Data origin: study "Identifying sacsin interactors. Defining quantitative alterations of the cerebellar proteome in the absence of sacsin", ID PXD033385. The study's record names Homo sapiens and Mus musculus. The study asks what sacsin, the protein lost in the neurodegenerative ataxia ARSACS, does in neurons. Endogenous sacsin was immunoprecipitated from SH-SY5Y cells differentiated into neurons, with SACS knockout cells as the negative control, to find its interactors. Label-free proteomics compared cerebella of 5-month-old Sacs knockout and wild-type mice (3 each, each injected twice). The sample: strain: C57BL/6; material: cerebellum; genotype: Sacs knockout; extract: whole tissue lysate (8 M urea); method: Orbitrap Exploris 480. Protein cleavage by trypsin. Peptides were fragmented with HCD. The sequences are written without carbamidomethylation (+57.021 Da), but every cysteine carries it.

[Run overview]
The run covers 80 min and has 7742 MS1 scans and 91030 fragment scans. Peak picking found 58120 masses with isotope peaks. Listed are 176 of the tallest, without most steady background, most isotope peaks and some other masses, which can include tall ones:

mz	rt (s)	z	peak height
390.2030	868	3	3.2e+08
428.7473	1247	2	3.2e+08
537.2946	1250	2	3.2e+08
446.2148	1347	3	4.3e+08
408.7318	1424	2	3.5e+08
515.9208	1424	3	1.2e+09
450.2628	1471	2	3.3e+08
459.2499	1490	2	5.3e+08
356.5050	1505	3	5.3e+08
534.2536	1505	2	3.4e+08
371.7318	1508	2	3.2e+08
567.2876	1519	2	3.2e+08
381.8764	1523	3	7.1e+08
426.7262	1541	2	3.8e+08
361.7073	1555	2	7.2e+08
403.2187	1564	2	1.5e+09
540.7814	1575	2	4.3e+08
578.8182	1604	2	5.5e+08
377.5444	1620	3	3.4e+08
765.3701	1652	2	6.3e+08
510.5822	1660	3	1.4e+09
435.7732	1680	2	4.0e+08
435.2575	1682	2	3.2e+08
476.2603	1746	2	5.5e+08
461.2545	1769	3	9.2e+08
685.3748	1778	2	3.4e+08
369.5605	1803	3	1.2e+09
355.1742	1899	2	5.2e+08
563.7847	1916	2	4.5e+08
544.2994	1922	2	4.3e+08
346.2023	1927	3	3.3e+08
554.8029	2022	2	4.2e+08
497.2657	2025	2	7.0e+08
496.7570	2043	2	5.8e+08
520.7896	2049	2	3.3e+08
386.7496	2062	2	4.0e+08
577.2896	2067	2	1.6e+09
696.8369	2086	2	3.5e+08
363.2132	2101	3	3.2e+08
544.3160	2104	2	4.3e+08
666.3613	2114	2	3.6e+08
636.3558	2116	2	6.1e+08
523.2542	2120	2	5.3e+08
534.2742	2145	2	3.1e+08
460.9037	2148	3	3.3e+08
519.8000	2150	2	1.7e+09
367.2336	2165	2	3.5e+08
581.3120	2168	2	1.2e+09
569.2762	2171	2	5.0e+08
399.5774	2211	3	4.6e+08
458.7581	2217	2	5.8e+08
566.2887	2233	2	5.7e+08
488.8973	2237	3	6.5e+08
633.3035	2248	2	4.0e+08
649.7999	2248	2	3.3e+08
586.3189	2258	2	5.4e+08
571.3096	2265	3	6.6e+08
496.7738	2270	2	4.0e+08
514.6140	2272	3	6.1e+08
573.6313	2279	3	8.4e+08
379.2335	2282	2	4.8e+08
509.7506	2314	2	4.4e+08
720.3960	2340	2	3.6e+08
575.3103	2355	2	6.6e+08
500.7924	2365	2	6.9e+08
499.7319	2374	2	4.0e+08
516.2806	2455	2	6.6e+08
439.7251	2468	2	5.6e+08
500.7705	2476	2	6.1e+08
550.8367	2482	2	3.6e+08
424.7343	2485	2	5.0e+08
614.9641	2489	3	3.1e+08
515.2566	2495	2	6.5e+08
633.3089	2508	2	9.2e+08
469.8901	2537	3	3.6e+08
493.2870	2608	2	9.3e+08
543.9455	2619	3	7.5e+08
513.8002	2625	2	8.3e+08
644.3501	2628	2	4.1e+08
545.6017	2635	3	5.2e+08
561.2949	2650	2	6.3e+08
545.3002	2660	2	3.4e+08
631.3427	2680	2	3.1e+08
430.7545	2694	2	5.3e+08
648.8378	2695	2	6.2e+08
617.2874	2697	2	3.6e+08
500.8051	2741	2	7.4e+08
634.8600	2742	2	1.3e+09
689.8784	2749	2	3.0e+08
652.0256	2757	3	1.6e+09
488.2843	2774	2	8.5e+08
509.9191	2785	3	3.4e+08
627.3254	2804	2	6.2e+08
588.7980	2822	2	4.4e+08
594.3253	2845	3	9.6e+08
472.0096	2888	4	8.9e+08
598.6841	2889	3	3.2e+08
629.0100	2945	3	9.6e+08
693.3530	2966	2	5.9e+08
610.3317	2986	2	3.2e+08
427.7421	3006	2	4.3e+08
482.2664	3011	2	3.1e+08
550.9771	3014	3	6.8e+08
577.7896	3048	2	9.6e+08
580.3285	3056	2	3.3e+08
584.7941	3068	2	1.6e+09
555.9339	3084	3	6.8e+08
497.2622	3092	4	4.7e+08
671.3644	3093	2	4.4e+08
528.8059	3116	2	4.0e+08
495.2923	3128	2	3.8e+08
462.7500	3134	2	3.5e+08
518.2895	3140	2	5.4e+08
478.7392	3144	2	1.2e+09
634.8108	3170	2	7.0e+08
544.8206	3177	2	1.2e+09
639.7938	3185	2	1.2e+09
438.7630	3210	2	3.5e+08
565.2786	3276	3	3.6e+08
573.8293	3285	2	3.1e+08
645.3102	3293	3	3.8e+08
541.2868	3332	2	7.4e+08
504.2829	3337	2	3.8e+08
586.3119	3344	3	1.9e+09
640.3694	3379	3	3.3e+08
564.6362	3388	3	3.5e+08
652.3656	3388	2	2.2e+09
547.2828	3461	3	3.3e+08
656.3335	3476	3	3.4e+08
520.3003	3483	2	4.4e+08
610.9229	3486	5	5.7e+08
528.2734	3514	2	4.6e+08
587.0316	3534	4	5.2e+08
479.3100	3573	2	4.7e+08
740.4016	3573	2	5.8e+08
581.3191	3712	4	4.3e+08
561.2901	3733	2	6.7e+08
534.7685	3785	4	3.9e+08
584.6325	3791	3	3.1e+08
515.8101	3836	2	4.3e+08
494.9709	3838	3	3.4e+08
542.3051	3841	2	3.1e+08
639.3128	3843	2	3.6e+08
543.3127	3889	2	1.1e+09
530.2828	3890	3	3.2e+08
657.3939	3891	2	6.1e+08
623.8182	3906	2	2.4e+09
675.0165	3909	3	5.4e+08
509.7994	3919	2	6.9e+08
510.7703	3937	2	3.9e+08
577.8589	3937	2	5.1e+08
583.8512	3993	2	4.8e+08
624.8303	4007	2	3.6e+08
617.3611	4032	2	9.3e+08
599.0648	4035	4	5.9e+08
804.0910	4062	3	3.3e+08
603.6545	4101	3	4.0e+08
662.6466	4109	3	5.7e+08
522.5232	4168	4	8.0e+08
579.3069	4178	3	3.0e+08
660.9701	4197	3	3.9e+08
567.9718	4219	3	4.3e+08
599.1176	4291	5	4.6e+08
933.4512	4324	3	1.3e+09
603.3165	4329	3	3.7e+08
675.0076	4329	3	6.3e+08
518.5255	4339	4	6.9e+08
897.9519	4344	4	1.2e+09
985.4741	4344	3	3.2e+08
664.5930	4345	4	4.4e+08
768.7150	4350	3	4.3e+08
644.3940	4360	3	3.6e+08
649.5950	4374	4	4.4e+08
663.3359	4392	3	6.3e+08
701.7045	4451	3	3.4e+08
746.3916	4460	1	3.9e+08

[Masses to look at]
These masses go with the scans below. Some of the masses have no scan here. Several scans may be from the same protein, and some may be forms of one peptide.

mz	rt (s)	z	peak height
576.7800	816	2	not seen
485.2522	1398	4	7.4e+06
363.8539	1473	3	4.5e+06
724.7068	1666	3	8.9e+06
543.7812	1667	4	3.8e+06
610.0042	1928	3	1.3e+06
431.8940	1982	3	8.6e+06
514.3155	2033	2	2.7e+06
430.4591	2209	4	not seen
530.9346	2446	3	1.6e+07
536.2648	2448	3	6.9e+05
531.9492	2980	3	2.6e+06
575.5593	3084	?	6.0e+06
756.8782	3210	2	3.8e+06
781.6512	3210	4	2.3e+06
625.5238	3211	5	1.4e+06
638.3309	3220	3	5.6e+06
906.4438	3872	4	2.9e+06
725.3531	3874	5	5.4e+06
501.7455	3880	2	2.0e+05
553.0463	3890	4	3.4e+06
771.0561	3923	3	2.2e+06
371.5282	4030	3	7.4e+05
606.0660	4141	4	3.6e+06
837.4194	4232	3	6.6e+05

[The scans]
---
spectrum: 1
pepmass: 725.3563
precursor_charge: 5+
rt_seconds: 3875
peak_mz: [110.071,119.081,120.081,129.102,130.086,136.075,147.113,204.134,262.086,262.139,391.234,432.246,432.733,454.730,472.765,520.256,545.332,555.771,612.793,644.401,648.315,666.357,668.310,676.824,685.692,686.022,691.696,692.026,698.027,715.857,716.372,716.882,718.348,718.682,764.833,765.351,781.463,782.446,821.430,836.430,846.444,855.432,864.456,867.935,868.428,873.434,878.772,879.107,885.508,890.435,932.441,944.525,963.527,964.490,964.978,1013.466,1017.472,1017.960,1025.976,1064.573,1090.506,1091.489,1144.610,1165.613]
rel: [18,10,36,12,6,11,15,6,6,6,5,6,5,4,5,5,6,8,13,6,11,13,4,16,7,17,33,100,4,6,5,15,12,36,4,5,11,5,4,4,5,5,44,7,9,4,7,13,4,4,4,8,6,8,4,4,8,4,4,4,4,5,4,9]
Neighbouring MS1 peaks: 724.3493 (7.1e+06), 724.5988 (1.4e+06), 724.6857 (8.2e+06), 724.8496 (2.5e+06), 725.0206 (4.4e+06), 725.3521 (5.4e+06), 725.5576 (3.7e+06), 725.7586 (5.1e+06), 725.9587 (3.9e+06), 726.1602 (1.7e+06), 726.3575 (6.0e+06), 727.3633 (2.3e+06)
Assignments: 147.113 [y1 +K], 204.134 [y2 +G], 432.246 [y4 +LD], 666.357 [y6 +PH], 864.456 [y8 +PT], 432.733 [y8^2+], 963.527 [y9 +V], 1064.573 [y10 +T], 1165.613 [y11 +T], 821.430 [b7], 454.730 [b8^2+ +S], 520.256 [b9^2+ +M], 555.771 [b10^2+ +A], 612.793 [b11^2+ +N], 648.315 [b12^2+ +A], 676.824 [b13^2+ +G], 1025.976 [b20^2+], 129.102 [y1-H2O], 130.086 [y1-NH3], 846.444 [y8-H2O], 668.310 [b13-NH3^2+], 1090.506 [b21-H2O^2+], 110.071 [immonium H], 120.081 [immonium F]
Shortlist:
1) HDREGLLSMANAGPNTNGSQFFITTVPTPHLDGK, probability 90%

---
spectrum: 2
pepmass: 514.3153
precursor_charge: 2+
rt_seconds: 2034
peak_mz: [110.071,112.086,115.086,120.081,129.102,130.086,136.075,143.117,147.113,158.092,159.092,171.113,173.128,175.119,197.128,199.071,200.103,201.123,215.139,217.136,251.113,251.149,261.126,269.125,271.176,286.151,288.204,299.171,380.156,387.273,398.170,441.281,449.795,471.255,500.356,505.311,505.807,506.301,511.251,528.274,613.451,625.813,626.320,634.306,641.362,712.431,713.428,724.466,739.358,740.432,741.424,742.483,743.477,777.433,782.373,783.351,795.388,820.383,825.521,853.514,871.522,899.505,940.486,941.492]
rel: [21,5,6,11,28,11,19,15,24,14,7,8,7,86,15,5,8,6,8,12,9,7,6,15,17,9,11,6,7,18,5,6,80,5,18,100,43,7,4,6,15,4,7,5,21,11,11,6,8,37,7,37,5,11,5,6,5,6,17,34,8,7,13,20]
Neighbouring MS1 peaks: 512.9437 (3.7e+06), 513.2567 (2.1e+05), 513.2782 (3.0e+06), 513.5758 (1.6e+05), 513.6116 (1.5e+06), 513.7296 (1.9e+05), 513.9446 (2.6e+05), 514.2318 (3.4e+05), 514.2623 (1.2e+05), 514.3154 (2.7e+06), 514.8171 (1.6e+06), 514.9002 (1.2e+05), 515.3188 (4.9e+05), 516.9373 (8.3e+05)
Assignments: 175.119 [y1 +R], 288.204 [y2 +L], 387.273 [y3 +V], 500.356 [y4 +I], 742.483 [y6 +EL], 449.795 [y7^2+ +R], 286.151 [b2 +ER], 528.274 [b4 +EL], 641.362 [b5 +I], 740.432 [b6 +V], 853.514 [b7 +L], 158.092 [y1-NH3], 271.176 [y2-NH3], 724.466 [y6-H2O], 441.281 [y7-NH3^2+], 269.125 [b2-NH3], 398.170 [b3-NH3], 511.251 [b4-NH3], 712.431 [a6], 825.521 [a7], 505.311 [precursor-H2O^2+], 505.807 [precursor-NH3^2+], 112.086 [immonium R-NH3]
Shortlist:
1) ERELIVLR, probability 99%

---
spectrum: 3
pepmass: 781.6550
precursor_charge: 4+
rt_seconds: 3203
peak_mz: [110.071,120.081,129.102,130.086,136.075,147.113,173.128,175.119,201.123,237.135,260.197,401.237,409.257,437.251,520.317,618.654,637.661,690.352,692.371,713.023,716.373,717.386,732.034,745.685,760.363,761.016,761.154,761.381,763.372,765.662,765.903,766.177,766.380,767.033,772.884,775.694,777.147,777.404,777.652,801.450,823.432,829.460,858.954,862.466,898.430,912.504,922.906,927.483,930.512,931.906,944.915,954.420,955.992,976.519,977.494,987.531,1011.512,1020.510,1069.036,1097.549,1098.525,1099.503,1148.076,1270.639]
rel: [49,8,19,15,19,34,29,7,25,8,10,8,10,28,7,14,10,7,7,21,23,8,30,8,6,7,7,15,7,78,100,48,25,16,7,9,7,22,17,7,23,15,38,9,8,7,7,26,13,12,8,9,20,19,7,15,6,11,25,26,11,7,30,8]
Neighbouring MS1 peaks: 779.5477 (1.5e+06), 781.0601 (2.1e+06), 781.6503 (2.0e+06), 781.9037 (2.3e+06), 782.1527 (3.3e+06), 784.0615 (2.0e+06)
Assignments: 175.119 [y1 +R], 692.371 [y6], 823.432 [y14^2+], 858.954 [y15^2+ +A], 927.483 [y16^2+ +H], 618.654 [y16^3+], 955.992 [y17^2+ +G], 637.661 [y17^3+], 1020.510 [y18^2+ +E], 1069.036 [y19^2+ +P], 713.023 [y19^3+], 1097.549 [y20^2+ +G], 732.034 [y20^3+], 1148.076 [y21^2+ +T], 716.373 [b6], 829.460 [b7 +I], 930.512 [b8 +T], 987.531 [b9 +G], 1270.639 [b12 +PEG], 1011.512 [y18-H2O^2+], 912.504 [b8-H2O], 777.147 [precursor-H2O^4+], 777.404 [precursor-NH3^4+], 173.128 [int LS-CO], 201.123 [int LS], 110.071 [immonium H], 120.081 [immonium F], 777.652 [precursor-NH3^4+ isotope]
Shortlist:
1) RILEM[+15.9949]GITGPEGHALSRPEELEAEAVFR, probability 90%

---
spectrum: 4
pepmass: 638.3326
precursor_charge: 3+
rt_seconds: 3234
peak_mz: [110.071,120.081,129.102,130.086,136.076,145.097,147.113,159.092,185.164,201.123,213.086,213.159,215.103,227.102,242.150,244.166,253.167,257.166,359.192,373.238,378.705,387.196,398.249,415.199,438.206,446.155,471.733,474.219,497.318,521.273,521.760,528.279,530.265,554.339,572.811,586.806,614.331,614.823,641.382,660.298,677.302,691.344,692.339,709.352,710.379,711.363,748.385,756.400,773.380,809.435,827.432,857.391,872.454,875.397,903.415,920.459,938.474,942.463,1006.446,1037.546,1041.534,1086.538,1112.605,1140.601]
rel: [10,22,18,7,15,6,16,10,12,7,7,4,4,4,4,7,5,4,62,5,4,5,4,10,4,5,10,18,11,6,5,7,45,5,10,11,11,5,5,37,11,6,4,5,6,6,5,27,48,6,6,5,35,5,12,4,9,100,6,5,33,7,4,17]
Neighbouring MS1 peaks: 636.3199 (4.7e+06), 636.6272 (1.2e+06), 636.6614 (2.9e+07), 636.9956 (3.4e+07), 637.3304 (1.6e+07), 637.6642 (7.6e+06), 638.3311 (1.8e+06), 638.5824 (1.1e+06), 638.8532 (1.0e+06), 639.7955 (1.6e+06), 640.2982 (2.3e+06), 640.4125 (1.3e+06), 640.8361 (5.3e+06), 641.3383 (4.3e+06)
Assignments: 147.113 [y1 +K], 359.192 [y3 +PD], 474.219 [y4 +D], 660.298 [y5 +W], 773.380 [y6 +I], 387.196 [y6^2+], 872.454 [y7 +V], 1086.538 [y9 +DV], 398.249 [b4], 497.318 [b5 +V], 554.339 [b6 +G], 641.382 [b7 +S], 756.400 [b8 +D], 378.705 [b8^2+], 827.432 [b9 +A], 942.463 [b10 +D], 471.733 [b10^2+], 1041.534 [b11 +V], 521.273 [b11^2+], 1140.601 [b12 +V], 129.102 [y1-H2O], 130.086 [y1-NH3], 809.435 [b9-H2O], 1112.605 [a12], 185.164 [int VI-CO], 213.086 [int DP], 213.159 [int VI], 215.103 [int DV], 415.199 [int IWD], 159.092 [immonium W]
Shortlist:
1) GRIAVGSDADVVIWDPDK, probability 99%

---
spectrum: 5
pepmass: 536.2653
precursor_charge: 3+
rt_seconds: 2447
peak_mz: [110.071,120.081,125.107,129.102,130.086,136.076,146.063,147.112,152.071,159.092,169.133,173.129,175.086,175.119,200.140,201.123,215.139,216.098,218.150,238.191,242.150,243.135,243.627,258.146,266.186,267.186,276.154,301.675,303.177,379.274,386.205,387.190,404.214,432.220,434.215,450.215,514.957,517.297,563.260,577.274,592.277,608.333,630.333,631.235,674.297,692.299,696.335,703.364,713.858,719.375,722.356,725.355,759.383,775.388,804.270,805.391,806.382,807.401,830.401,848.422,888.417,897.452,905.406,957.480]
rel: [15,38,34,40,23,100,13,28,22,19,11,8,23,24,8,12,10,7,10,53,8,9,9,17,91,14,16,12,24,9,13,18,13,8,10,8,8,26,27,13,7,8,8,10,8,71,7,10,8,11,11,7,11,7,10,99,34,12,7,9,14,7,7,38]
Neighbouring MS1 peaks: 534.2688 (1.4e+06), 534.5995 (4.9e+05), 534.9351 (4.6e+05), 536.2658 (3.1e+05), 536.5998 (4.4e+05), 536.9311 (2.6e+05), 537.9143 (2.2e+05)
Assignments: 147.112 [y1 +K], 276.154 [y2 +E], 404.214 [y3 +Q], 517.297 [y4 +L], 719.375 [y5 +W[+15.9949]], 848.422 [y6 +E], 722.356 [y11^2+], 434.215 [b3 +YNR], 630.333 [b5 +PV], 759.383 [b6 +E], 888.417 [b7 +E], 129.102 [y1-H2O], 130.086 [y1-NH3], 258.146 [y2-H2O], 386.205 [y3-H2O], 387.190 [y3-NH3], 830.401 [y6-H2O], 713.858 [y11-NH3^2+], 136.076 [immonium Y], 159.092 [immonium W]
Shortlist:
1) YNRPVEEW[+15.9949]LQEK, probability 90%

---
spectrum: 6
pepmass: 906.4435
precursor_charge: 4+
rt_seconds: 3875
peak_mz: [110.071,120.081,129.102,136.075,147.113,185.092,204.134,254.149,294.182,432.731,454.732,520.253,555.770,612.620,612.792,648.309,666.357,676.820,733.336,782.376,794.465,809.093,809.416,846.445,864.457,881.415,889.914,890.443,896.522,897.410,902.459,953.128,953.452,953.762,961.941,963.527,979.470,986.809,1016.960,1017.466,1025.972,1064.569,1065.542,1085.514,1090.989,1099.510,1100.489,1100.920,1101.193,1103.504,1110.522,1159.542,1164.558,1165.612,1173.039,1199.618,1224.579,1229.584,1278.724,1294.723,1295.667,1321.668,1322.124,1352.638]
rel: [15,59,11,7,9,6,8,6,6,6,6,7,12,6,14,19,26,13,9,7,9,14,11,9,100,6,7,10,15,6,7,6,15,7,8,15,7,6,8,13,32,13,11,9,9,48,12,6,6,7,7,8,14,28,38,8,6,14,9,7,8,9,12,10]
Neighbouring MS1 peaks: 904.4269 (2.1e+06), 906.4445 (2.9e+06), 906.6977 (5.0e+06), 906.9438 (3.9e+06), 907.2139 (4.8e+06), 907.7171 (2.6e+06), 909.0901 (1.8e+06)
Same neutral mass as scan 1, in a different charge state and at about the same time. Shared peaks include that scan's y1, y2, y6, y8, y8^2+, y9, y10 and y11.
Assignments: 147.113 [y1 +K], 204.134 [y2 +G], 666.357 [y6], 864.457 [y8 +PT], 432.731 [y8^2+], 963.527 [y9 +V], 1064.569 [y10 +T], 1165.612 [y11 +T], 454.732 [b8^2+], 520.253 [b9^2+ +M], 555.770 [b10^2+ +A], 1224.579 [b11 +N], 612.792 [b11^2+], 648.309 [b12^2+ +A], 1352.638 [b13 +G], 676.820 [b13^2+], 782.376 [b15^2+ +PN], 889.914 [b17^2+ +TN], 612.620 [b18^3+ +G], 961.941 [b19^2+ +S], 1025.972 [b20^2+ +Q], 1099.510 [b21^2+ +F], 733.336 [b21^3+], 1173.039 [b22^2+ +F], 1229.584 [b23^2+ +I], 129.102 [y1-H2O], 846.445 [y8-H2O], 890.443 [b8-H2O], 1016.960 [b20-H2O^2+], 1017.466 [b20-NH3^2+], 1090.989 [b21-NH3^2+], 1322.124 [b25-NH3^2+], 110.071 [immonium H], 120.081 [immonium F]
Shortlist:
1) HDREGLLSMANAGPNTNGSQFFITTVPTPHLDGK, probability 99%

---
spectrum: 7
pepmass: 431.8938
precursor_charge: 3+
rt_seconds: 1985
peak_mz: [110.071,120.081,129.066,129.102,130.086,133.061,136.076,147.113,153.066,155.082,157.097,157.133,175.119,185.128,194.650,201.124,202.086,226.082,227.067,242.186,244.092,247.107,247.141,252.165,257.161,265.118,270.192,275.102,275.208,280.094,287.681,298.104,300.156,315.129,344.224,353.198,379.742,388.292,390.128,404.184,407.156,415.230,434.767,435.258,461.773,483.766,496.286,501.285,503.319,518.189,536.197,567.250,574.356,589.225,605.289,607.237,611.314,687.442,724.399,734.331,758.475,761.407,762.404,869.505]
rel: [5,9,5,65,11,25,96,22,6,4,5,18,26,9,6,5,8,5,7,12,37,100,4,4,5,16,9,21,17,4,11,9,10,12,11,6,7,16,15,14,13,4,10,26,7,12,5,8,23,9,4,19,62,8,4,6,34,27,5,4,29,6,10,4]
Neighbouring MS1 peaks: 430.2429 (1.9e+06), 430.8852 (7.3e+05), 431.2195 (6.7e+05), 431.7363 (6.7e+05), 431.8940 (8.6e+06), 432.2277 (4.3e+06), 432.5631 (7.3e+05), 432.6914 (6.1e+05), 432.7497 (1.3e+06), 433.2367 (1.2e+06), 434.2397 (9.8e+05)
Assignments: 147.113 [y1 +K], 275.208 [y2 +K], 388.292 [y3 +L], 194.650 [y3^2+], 503.319 [y4 +D], 252.165 [y4^2+], 574.356 [y5 +A], 287.681 [y5^2+], 687.442 [y6 +L], 344.224 [y6^2+], 758.475 [y7 +A], 379.742 [y7^2+], 501.285 [y9^2+ +DQ], 536.197 [b4], 607.237 [b5 +A], 129.102 [y1-H2O], 130.086 [y1-NH3], 869.505 [y8-NH3], 434.767 [y8-H2O^2+], 435.258 [y8-NH3^2+], 275.102 [b2-H2O], 390.128 [b3-H2O], 518.189 [b4-H2O], 589.225 [b5-H2O], 265.118 [a2], 157.133 [int AL-CO], 185.128 [int AL], 242.186 [int LK], 244.092 [int DQ], 300.156 [int LAD], 315.129 [int DQA], 407.156 [int YDQ], 136.076 [immonium Y]
Shortlist:
1) EYDQALADLKK, probability 99%
Probable second peptide in the scan: RLPEDLYNDR [z=3] - 175.119 [y1], 270.192 [b2], 496.286 [b4], 567.250 [y4], 611.314 [b5], 724.399 [b6]

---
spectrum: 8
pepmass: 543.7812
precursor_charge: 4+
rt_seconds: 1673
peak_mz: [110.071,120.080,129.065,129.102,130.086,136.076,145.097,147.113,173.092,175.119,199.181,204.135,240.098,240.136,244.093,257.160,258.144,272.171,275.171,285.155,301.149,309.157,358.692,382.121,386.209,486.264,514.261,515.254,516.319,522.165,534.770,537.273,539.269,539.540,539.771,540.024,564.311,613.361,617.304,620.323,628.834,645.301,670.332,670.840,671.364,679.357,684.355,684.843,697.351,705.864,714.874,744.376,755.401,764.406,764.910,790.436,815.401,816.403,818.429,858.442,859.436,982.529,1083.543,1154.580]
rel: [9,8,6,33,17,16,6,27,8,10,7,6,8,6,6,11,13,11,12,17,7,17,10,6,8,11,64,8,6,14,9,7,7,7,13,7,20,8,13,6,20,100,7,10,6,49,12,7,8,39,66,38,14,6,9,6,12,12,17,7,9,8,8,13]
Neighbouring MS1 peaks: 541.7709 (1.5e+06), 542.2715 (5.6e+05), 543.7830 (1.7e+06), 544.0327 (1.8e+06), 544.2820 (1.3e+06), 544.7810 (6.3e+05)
Assignments: 147.113 [y1 +K], 275.171 [y2 +Q], 516.319 [y4 +LQ], 613.361 [y5 +P], 564.311 [y9^2+], 628.834 [y10^2+ +E], 679.357 [y11^2+ +T], 714.874 [y12^2+ +A], 764.406 [y13^2+ +V], 514.261 [b4], 645.301 [b5 +M], 744.376 [b6 +V], 815.401 [b7 +A], 129.102 [y1-H2O], 130.086 [y1-NH3], 257.160 [y2-H2O], 258.144 [y2-NH3], 386.209 [y3-NH3], 982.529 [y8-NH3], 620.323 [y10-NH3^2+], 670.840 [y11-NH3^2+], 705.864 [y12-H2O^2+], 755.401 [y13-H2O^2+], 486.264 [a4], 617.304 [a5], 145.097 [int AT-CO], 173.092 [int AT], 515.254 [int QERT], 764.910 [y13^2+ isotope]
Shortlist:
1) IRDEMVATEQERTPLQQK, probability 99%

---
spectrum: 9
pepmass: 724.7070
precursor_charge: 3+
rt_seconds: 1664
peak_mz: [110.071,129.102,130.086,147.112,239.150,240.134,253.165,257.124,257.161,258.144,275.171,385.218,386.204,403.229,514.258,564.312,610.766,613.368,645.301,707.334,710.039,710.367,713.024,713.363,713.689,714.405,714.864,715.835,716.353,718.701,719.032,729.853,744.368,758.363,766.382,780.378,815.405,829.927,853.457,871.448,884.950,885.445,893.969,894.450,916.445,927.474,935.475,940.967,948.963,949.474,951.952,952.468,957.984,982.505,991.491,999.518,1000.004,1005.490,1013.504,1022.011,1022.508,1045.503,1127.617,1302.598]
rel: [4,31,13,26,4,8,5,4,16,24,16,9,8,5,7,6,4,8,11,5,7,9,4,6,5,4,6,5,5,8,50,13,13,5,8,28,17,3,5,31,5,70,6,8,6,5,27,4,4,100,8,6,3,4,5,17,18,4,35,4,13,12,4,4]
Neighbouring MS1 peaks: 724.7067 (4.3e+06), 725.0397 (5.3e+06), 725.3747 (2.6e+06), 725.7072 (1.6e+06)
The same neutral mass as scan 8, at another charge and at about the same time. The peaks in common include scan 8's b4, b5, b6, b7, y1, y2, y5 and y9^2+.
Assignments: 147.112 [y1 +K], 275.171 [y2 +Q], 403.229 [y3 +Q], 613.368 [y5 +PL], 1127.617 [y9], 564.312 [y9^2+], 829.927 [y14^2+], 894.450 [y15^2+ +E], 385.218 [b3 +IRD], 514.258 [b4 +E], 645.301 [b5 +M], 744.368 [b6 +V], 815.405 [b7 +A], 916.445 [b8 +T], 1045.503 [b9 +E], 1302.598 [b11 +QE], 729.853 [b12^2+ +R], 780.378 [b13^2+ +T], 885.445 [b15^2+ +PL], 949.474 [b16^2+ +Q], 1013.504 [b17^2+ +Q], 129.102 [y1-H2O], 130.086 [y1-NH3], 257.161 [y2-H2O], 258.144 [y2-NH3], 386.204 [y3-NH3], 253.165 [b2-NH3], 940.967 [b16-NH3^2+], 718.701 [precursor-H2O^3+], 719.032 [precursor-NH3^3+], 257.124 [int QQ]
Shortlist:
1) IRDEMVATEQERTPLQQK, probability 99%

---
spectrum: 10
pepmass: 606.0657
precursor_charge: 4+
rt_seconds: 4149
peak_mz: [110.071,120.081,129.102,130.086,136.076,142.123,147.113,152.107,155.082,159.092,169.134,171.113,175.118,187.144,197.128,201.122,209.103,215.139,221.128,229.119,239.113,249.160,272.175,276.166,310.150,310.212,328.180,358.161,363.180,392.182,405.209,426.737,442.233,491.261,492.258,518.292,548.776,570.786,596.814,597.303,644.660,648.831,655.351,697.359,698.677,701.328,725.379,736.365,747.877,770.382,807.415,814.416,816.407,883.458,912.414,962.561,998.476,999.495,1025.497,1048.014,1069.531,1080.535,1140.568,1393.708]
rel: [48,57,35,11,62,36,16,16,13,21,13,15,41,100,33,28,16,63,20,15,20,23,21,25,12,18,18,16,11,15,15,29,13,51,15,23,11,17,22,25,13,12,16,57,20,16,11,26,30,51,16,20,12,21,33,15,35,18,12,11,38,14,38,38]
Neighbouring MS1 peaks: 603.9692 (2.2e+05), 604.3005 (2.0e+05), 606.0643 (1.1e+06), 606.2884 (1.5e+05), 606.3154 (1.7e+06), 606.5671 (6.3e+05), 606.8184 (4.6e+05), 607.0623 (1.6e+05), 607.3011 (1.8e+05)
Assignments: 175.118 [y1 +R], 276.166 [y2 +T], 405.209 [y3 +E], 518.292 [y4 +I], 655.351 [y5 +H], 328.180 [y5^2+], 770.382 [y6 +S[+27.9949]], 883.458 [y7 +L], 442.233 [y7^2+], 998.476 [y8 +D], 1069.531 [y9 +A], 1140.568 [y10 +A], 570.786 [y10^2+], 648.831 [y12^2+ +GV], 1393.708 [y13 +P], 697.359 [y13^2+], 747.877 [y14^2+ +T], 816.407 [y15^2+ +H], 698.677 [y19^3+], 736.365 [y20^3+ +L], 215.139 [b2 +LT], 807.415 [y15-H2O^2+], 197.128 [b2-H2O], 310.212 [b3-H2O], 187.144 [a2], 155.082 [int PG], 171.113 [int VA], 201.122 [int DI-CO], 209.103 [int AH], 229.119 [int DI], 239.113 [int HT], 310.150 [int AHT], 392.182 [int LYD], 110.071 [immonium H], 136.076 [immonium Y]
Shortlist:
1) LTLYDIAHTPGVAADLS[+27.9949]HIETR, probability 90%

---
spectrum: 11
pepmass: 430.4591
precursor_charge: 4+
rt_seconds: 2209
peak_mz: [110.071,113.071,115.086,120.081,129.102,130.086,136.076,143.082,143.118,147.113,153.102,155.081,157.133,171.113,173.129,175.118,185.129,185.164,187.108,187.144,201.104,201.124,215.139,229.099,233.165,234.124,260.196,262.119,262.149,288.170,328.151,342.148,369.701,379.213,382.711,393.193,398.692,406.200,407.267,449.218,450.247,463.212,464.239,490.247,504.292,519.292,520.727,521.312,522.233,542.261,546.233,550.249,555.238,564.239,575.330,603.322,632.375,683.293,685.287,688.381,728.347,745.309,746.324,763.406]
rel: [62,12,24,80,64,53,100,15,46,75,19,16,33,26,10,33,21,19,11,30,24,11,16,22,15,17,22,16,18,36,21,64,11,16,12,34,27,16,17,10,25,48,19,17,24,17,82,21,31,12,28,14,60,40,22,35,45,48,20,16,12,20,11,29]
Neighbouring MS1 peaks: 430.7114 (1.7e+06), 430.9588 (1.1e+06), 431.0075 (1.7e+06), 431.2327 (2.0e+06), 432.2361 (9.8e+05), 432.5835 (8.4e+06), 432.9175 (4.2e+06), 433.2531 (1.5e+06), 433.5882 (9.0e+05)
Assignments: 147.113 [y1 +K], 260.196 [y2 +I], 407.267 [y3 +F], 521.312 [y4 +N], 546.233 [b4], 683.293 [b5 +H], 342.148 [b5^2+], 398.692 [b6^2+ +L], 463.212 [b7^2+ +E], 520.727 [b8^2+ +D], 564.239 [b9^2+ +S], 129.102 [y1-H2O], 130.086 [y1-NH3], 555.238 [b9-H2O^2+], 234.124 [int NF-CO], 262.119 [int NF], 110.071 [immonium H], 120.081 [immonium F]
Shortlist:
1) REEMHLEDSANFIK, probability 99%

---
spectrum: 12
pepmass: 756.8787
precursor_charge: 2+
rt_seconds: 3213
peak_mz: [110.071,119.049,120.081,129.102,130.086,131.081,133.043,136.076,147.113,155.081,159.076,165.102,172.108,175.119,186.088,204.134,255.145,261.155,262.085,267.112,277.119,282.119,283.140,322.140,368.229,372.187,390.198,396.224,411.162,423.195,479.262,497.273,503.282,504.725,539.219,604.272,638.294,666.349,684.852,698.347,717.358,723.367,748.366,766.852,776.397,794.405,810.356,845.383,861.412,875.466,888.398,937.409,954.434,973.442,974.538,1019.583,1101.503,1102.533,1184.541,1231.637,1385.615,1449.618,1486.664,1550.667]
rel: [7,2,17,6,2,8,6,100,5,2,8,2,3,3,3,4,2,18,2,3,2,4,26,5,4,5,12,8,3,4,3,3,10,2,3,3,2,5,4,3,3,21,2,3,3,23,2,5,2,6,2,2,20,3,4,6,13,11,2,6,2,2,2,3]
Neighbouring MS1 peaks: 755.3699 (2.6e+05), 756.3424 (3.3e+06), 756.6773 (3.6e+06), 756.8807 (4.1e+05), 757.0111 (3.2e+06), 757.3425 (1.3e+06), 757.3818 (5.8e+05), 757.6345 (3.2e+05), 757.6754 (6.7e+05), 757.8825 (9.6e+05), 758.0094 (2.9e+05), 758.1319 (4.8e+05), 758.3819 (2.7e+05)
Assignments: 175.119 [y1 +R], 776.397 [y6], 875.466 [y7 +V], 974.538 [y8 +V], 1231.637 [y10 +EQ], 684.852 [y11^2+ +H], 282.119 [b3 +SGH], 411.162 [b4 +E], 539.219 [b5 +Q], 638.294 [b6 +V], 479.262 [y8-NH3^2+], 748.366 [precursor-NH3^2+], 110.071 [immonium H]
Shortlist:
1) SGHEQVVEMLLDR, probability 90%
Probable second peptide in the scan: SAYPGQITSNM[+15.9949]FCAGYLEGGK [z=3] - 147.113 [y1], 159.076 [b2], 204.134 [y2], 261.155 [y3], 322.140 [b3], 390.198 [y4], 503.282 [y5], 604.272 [b6], 666.349 [y6], 717.358 [b7], 723.367 [y7], 794.405 [y8], 954.434 [y9], 1101.503 [y10], 1449.618 [y13], 1550.667 [y14]

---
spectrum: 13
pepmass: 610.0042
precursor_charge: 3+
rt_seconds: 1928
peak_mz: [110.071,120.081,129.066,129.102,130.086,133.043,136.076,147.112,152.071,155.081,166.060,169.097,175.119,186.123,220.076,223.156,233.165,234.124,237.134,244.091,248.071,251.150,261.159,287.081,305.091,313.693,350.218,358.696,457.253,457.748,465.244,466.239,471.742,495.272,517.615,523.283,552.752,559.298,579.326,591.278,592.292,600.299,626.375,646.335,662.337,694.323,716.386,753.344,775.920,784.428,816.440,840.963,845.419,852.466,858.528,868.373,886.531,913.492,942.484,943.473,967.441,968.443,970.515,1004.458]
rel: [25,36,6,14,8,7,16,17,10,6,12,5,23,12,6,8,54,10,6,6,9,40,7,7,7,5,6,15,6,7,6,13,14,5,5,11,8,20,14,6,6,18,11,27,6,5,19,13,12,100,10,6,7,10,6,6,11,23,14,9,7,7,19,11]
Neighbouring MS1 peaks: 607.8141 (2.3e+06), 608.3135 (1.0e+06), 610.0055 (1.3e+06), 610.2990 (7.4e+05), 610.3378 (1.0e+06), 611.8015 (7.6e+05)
Assignments: 175.119 [y1 +R], 466.239 [y3 +YQ], 579.326 [y4 +L], 716.386 [y5 +H], 358.696 [y5^2+], 845.419 [y6 +E], 942.484 [y7 +P], 471.742 [y7^2+], 784.428 [y12^2+], 523.283 [y12^3+], 840.963 [y13^2+ +I], 261.159 [b2 +FI], 886.531 [b7], 775.920 [y12-NH3^2+], 233.165 [a2], 223.156 [int HL-CO], 251.150 [int HL], 626.375 [int PRKPF], 110.071 [immonium H], 120.081 [immonium F], 136.076 [immonium Y]
Shortlist:
1) FIPRKPFPEHLYQR, probability 99%

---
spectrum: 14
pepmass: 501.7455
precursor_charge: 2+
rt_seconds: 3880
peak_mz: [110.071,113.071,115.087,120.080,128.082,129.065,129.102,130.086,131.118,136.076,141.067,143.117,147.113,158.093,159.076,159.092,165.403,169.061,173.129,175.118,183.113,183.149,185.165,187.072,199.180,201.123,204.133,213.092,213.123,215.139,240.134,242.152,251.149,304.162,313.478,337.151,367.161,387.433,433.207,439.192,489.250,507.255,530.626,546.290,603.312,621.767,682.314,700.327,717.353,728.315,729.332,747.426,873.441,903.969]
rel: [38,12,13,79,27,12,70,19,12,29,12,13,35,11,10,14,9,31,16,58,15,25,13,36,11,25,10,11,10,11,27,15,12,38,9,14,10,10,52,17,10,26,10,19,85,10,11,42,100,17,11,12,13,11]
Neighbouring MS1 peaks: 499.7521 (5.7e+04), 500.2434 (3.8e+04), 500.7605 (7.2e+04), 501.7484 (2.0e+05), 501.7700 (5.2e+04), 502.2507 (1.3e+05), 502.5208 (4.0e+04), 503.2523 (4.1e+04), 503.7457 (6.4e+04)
Assignments: 175.118 [y1 +R], 304.162 [y2 +E], 433.207 [y3 +E], 546.290 [y4 +I], 603.312 [y5 +G], 717.353 [y6 +N], 873.441 [y8 +GV], 187.072 [b2 +EG], 158.093 [y1-NH3], 700.327 [y6-NH3], 169.061 [b2-H2O], 439.192 [b5-H2O], 682.314 [b7-NH3], 159.076 [a2]
Shortlist:
1) EGVNGIEER, probability 99%

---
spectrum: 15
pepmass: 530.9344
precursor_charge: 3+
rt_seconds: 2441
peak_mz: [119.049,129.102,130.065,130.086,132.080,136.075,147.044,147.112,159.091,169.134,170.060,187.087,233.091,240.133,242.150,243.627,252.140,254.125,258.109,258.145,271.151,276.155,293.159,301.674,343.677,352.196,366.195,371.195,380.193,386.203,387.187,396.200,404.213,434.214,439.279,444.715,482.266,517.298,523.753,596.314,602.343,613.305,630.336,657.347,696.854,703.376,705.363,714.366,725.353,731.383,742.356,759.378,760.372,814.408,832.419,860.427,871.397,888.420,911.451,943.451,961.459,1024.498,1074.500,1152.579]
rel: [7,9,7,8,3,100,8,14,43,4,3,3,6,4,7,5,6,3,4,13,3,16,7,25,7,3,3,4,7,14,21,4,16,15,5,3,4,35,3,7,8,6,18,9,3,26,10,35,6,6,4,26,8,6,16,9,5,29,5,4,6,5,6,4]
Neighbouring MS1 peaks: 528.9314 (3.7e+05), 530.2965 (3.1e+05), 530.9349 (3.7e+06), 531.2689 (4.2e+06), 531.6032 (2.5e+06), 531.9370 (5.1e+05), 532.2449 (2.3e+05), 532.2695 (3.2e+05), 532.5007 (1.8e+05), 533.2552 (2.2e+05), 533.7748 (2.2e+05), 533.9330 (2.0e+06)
Relative to scan 5, this peptide measures about 15.99 Da lighter. The peaks in common include scan 5's b3, b5, b6, b7, y1, y2, y3 and y4. Moved by the same mass, divided by the ion's charge: that scan's y5 to 703.376, y6 to 832.419, y11^2+ to 714.366.
Assignments: 147.112 [y1 +K], 276.155 [y2 +E], 404.213 [y3 +Q], 517.298 [y4 +L], 703.376 [y5 +W], 352.196 [y5^2+], 832.419 [y6 +E], 961.459 [y7 +E], 657.347 [y10^2+ +RPV], 714.366 [y11^2+ +N], 434.214 [b3 +YNR], 630.336 [b5 +PV], 759.378 [b6 +E], 380.193 [b6^2+], 888.420 [b7 +E], 444.715 [b7^2+], 1074.500 [b8 +W], 129.102 [y1-H2O], 130.086 [y1-NH3], 258.145 [y2-H2O], 386.203 [y3-H2O], 387.187 [y3-NH3], 343.677 [y5-NH3^2+], 814.408 [y6-H2O], 943.451 [y7-H2O], 705.363 [y11-H2O^2+], 613.305 [b5-NH3], 742.356 [b6-NH3], 871.397 [b7-NH3], 602.343 [a5], 731.383 [a6], 860.427 [a7], 242.150 [int LQ], 258.109 [int QE], 271.151 [int NR], 371.195 [int LQE], 136.075 [immonium Y], 159.091 [immonium W]
Shortlist:
1) YNRPVEEWLQEK, probability 99%

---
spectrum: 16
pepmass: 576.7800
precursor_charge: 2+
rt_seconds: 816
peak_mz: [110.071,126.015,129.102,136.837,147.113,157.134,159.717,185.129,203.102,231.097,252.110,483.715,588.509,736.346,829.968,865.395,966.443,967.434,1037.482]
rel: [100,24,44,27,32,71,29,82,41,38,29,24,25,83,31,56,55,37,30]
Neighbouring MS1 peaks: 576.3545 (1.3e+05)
Assignments: nothing assigned
Shortlist: none found

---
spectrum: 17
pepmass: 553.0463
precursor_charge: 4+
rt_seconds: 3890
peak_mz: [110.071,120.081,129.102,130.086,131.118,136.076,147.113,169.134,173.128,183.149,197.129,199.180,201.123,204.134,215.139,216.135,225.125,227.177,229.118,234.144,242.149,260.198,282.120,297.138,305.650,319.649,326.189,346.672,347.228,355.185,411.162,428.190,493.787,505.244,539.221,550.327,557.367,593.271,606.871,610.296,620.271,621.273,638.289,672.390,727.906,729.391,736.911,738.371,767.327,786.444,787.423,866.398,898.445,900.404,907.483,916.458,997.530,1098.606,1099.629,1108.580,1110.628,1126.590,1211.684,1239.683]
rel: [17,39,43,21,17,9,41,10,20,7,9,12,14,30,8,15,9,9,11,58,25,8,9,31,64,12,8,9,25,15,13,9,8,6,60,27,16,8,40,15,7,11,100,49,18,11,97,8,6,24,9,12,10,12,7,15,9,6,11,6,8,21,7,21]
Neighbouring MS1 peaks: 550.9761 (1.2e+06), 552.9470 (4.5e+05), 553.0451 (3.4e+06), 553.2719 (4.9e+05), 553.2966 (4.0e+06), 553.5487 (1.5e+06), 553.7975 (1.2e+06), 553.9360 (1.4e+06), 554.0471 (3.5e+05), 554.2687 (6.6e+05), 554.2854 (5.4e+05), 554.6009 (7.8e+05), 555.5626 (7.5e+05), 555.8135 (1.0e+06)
Against scan 12, the neutral mass is about 696.41 Da heavier. The peaks in common include that scan's b3, b4, b5 and b6.
Assignments: 147.113 [y1 +K], 234.144 [y2 +S], 347.228 [y3 +L], 557.367 [y5 +PI], 493.787 [y9^2+], 550.327 [y10^2+ +L], 606.871 [y11^2+ +L], 672.390 [y12^2+ +M], 736.911 [y13^2+ +E], 786.444 [y14^2+ +V], 282.120 [b3 +SGH], 411.162 [b4 +E], 539.221 [b5 +Q], 638.289 [b6 +V], 319.649 [b6^2+], 866.398 [b8 +VE], 129.102 [y1-H2O], 130.086 [y1-NH3], 216.135 [y2-H2O], 727.906 [y13-H2O^2+], 610.296 [a6], 173.128 [int LS-CO], 199.180 [int LL-CO], 201.123 [int LS], 227.177 [int LL], 229.118 [int VE], 110.071 [immonium H]
Shortlist:
1) SGHEQVVEMLLDRSAPILSK, probability 99%

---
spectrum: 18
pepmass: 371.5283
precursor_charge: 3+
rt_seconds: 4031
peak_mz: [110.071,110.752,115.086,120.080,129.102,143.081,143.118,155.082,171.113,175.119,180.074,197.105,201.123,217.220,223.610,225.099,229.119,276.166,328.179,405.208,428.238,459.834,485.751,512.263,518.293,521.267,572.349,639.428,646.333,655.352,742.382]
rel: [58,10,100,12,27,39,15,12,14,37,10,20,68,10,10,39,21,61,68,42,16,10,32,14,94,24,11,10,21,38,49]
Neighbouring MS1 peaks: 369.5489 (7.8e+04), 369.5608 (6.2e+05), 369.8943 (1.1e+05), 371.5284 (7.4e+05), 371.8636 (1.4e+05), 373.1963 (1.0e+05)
Against scan 10, the neutral mass is about 1308.67 Da lighter. Shared peaks include that scan's y1, y2, y3, y4, y5 and y5^2+.
Assignments: 175.119 [y1 +R], 276.166 [y2 +T], 405.208 [y3 +E], 518.293 [y4 +I], 655.352 [y5 +H], 328.179 [y5^2+], 742.382 [y6 +S], 428.238 [y7^2+ +L], 485.751 [y8^2+ +D], 521.267 [y9^2+ +A], 143.081 [b2 +AA], 512.263 [y9-H2O^2+], 115.086 [a2], 197.105 [int SH-CO], 201.123 [int LS], 225.099 [int SH], 229.119 [int DL], 110.071 [immonium H]
Shortlist:
1) AADLSHIETR, probability 99%

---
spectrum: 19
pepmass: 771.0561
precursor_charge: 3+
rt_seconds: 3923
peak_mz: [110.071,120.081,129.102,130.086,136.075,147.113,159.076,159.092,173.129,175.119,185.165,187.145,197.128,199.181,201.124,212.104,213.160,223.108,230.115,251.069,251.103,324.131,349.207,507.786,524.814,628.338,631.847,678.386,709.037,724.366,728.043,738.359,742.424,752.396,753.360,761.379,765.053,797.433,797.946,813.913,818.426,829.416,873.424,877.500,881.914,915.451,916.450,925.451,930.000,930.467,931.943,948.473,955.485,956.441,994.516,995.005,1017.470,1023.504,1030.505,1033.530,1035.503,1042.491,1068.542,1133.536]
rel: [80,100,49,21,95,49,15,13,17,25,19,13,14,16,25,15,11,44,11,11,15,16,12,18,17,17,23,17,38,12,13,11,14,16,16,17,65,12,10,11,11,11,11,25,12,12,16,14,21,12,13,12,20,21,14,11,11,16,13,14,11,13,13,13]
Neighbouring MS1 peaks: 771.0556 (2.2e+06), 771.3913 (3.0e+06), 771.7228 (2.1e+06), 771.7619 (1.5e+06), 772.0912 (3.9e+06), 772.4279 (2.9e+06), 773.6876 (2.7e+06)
Assignments: 147.113 [y1 +K], 349.207 [y3 +TT], 877.500 [y9], 507.786 [y10^2+ +H], 678.386 [y13^2+ +LLD], 930.000 [y18^2+], 994.516 [y19^2+ +E], 709.037 [y20^3+ +H], 728.043 [y21^3+ +G], 324.131 [b3 +EGH], 881.914 [b17^2+], 925.451 [b18^2+ +S], 129.102 [y1-H2O], 130.086 [y1-NH3], 916.450 [b18-H2O^2+], 1023.504 [b20-H2O^2+], 159.076 [a2], 765.053 [precursor-H2O^3+], 110.071 [immonium H], 120.081 [immonium F]
Shortlist:
1) EGHEDVAAFLLDHGASLSITTK, probability 90%

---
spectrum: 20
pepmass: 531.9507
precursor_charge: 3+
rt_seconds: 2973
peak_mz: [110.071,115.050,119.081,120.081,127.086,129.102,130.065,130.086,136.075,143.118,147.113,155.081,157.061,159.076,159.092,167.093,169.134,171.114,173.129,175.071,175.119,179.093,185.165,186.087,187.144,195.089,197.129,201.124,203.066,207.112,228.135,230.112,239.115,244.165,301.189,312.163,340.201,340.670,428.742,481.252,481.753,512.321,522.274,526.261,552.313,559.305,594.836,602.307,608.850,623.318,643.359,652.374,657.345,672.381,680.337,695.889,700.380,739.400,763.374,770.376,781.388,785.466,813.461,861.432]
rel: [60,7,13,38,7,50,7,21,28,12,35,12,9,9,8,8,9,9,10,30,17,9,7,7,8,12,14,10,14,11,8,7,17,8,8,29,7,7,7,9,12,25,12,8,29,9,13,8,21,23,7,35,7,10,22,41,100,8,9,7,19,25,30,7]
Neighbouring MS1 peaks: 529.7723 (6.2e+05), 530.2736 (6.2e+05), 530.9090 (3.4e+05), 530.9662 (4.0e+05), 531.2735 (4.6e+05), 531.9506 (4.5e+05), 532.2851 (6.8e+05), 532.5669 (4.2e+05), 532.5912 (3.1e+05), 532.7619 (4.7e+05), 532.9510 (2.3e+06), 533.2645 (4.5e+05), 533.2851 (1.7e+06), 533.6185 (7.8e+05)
Assignments: 340.201 [y3 +HAL], 526.261 [y5 +EG], 623.318 [y6 +P], 312.163 [y6^2+], 680.337 [y7 +G], 340.670 [y7^2+], 781.388 [y8 +T], 512.321 [b4], 643.359 [b5 +M], 700.380 [b6 +G], 813.461 [b7 +I], 763.374 [y8-H2O], 127.086 [b2-NH3^2+], 785.466 [a7], 110.071 [immonium H]
Shortlist:
1) RILEMGITGPEGHAL, probability 99%

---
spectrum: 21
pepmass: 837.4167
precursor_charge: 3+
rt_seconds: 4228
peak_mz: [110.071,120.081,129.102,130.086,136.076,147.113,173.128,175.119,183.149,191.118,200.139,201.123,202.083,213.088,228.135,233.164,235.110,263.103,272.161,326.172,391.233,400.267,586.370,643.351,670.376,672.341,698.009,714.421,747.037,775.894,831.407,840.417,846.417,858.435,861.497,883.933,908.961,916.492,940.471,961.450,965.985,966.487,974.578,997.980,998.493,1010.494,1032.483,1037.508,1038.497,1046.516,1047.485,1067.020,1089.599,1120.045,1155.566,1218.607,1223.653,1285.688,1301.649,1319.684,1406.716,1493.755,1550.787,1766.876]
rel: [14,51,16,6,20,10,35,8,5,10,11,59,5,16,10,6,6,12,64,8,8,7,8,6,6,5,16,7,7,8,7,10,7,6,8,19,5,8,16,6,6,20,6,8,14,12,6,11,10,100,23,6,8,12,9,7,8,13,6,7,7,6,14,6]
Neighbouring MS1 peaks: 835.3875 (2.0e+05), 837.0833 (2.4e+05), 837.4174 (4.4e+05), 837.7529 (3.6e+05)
Assignments: 175.119 [y1 +R], 400.267 [y3 +KP], 586.370 [y5 +SV], 714.421 [y6 +Q], 861.497 [y7 +F], 974.578 [y8 +L], 1089.599 [y9 +D], 1319.684 [y11 +TE], 1406.716 [y12 +S], 1493.755 [y13 +S], 1550.787 [y14 +G], 775.894 [y14^2+], 840.417 [y15^2+ +E], 1766.876 [y16 +S], 883.933 [y16^2+], 940.471 [y17^2+ +L], 997.980 [y18^2+ +D], 1046.516 [y19^2+ +P], 747.037 [y20^3+ +F], 1155.566 [y21^2+ +A], 201.123 [b2 +SL], 272.161 [b3 +A], 1120.045 [b21^2+], 1037.508 [y19-H2O^2+], 173.128 [a2], 831.407 [precursor-H2O^3+], 213.088 [int PD], 326.172 [int PDL], 120.081 [immonium F]
Shortlist:
1) SLAFPDLSEGSSTEDLFQSVKPR, probability 99%

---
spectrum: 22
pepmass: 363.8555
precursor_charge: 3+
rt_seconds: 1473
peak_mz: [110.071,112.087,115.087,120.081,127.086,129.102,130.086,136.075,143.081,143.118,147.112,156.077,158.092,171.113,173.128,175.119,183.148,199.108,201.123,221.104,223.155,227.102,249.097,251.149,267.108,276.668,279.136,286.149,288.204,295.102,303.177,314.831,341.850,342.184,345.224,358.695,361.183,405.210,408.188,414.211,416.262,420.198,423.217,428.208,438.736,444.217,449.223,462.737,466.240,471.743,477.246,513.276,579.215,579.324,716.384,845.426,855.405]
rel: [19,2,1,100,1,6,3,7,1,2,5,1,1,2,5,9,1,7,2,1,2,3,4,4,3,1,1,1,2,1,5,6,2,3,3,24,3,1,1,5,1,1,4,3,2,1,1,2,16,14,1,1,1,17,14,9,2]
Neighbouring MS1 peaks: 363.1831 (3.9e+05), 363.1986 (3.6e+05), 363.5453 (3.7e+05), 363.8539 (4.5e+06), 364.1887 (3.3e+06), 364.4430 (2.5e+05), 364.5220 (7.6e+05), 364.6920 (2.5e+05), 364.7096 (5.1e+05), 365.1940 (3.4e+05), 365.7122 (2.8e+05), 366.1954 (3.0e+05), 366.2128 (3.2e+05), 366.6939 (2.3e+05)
Against scan 13, this peptide measures about 738.45 Da lighter. The peaks in common include that scan's y1, y3, y4, y5, y5^2+, y6 and y7^2+.
Assignments: 175.119 [y1 +R], 303.177 [y2 +Q], 466.240 [y3 +Y], 579.324 [y4 +L], 716.384 [y5 +H], 358.695 [y5^2+], 845.426 [y6 +E], 423.217 [y6^2+], 471.743 [y7^2+ +P], 314.831 [y7^3+], 158.092 [y1-NH3], 286.149 [y2-NH3], 414.211 [y6-H2O^2+], 462.737 [y7-H2O^2+], 199.108 [int PE-CO], 223.155 [int HL-CO], 227.102 [int PE], 249.097 [int EH-H2O], 251.149 [int HL], 267.108 [int EH], 405.210 [int LYQ], 477.246 [int PEHL], 110.071 [immonium H], 112.087 [immonium R-NH3], 120.081 [immonium F], 136.075 [immonium Y]
Shortlist:
1) FPEHLYQR, probability 99%

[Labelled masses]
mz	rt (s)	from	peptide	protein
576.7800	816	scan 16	unlabelled	-
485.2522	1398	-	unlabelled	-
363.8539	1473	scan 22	FPEHLYQR	Crmp1
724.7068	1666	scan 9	IRDEMVATEQERTPLQQK	Atp2a2
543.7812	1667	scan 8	IRDEMVATEQERTPLQQK	Atp2a2
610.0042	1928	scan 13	FIPRKPFPEHLYQR	Crmp1
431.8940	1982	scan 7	EYDQALADLKK	Ppid
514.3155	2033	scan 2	ERELIVLR	Ank3
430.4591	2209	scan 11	REEMHLEDSANFIK	Atp2a2
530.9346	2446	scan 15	YNRPVEEWLQEK	Nrxn3
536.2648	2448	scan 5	YNRPVEEW[+15.9949]LQEK	Nrxn3
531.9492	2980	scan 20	RILEMGITGPEGHAL	Crmp1
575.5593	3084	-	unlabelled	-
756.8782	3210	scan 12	SGHEQVVEMLLDR	Ank3
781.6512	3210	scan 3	RILEM[+15.9949]GITGPEGHALSRPEELEAEAVFR	Crmp1
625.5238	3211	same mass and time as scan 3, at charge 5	RILEM[+15.9949]GITGPEGHALSRPEELEAEAVFR	Crmp1
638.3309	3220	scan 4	GRIAVGSDADVVIWDPDK	Crmp1
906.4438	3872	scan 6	HDREGLLSMANAGPNTNGSQFFITTVPTPHLDGK	Ppid
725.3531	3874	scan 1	HDREGLLSMANAGPNTNGSQFFITTVPTPHLDGK	Ppid
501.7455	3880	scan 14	EGVNGIEER	Crmp1 (or a close relative)
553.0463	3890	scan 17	SGHEQVVEMLLDRSAPILSK	Ank3
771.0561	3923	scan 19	EGHEDVAAFLLDHGASLSITTK	Ank3
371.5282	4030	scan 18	AADLSHIETR	Mdh2
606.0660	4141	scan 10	LTLYDIAHTPGVAADLS[+27.9949]HIETR	Mdh2
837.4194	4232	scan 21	SLAFPDLSEGSSTEDLFQSVKPR	Washc2

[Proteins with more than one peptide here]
- Scans 1, 6 and 7: 2 peptides of Peptidyl-prolyl cis-trans isomerase D (Ppid, Q9CR16). These scans cover residues 112-145 and 322-332 of its 370 residues.
- Scans 2, 12, 17 and 19: 4 peptides of Ankyrin-3 (Ank3, G5E8K5). These scans cover residues 294-313, 525-546 and 1075-1082 of its 1961 residues.
- Scans 3, 4, 13, 14, 20 and 22: 6 peptides of Dihydropyrimidinase-related protein 1 (Crmp1, P97427). These scans cover residues 211-238, 353-361, 399-416 and 468-481 of its 572 residues. 1 of the peptides could also come from a close relative.
- Scans 8, 9 and 11: 2 peptides of Sarcoplasmic/endoplasmic reticulum calcium ATPase 2 (Atp2a2, O55143). These scans cover residues 235-252 and 572-585 of its 1044 residues.
- Scans 10 and 18: 2 peptides of Malate dehydrogenase, mitochondrial (Mdh2, P08249). These scans cover residues 53-74 of its 338 residues.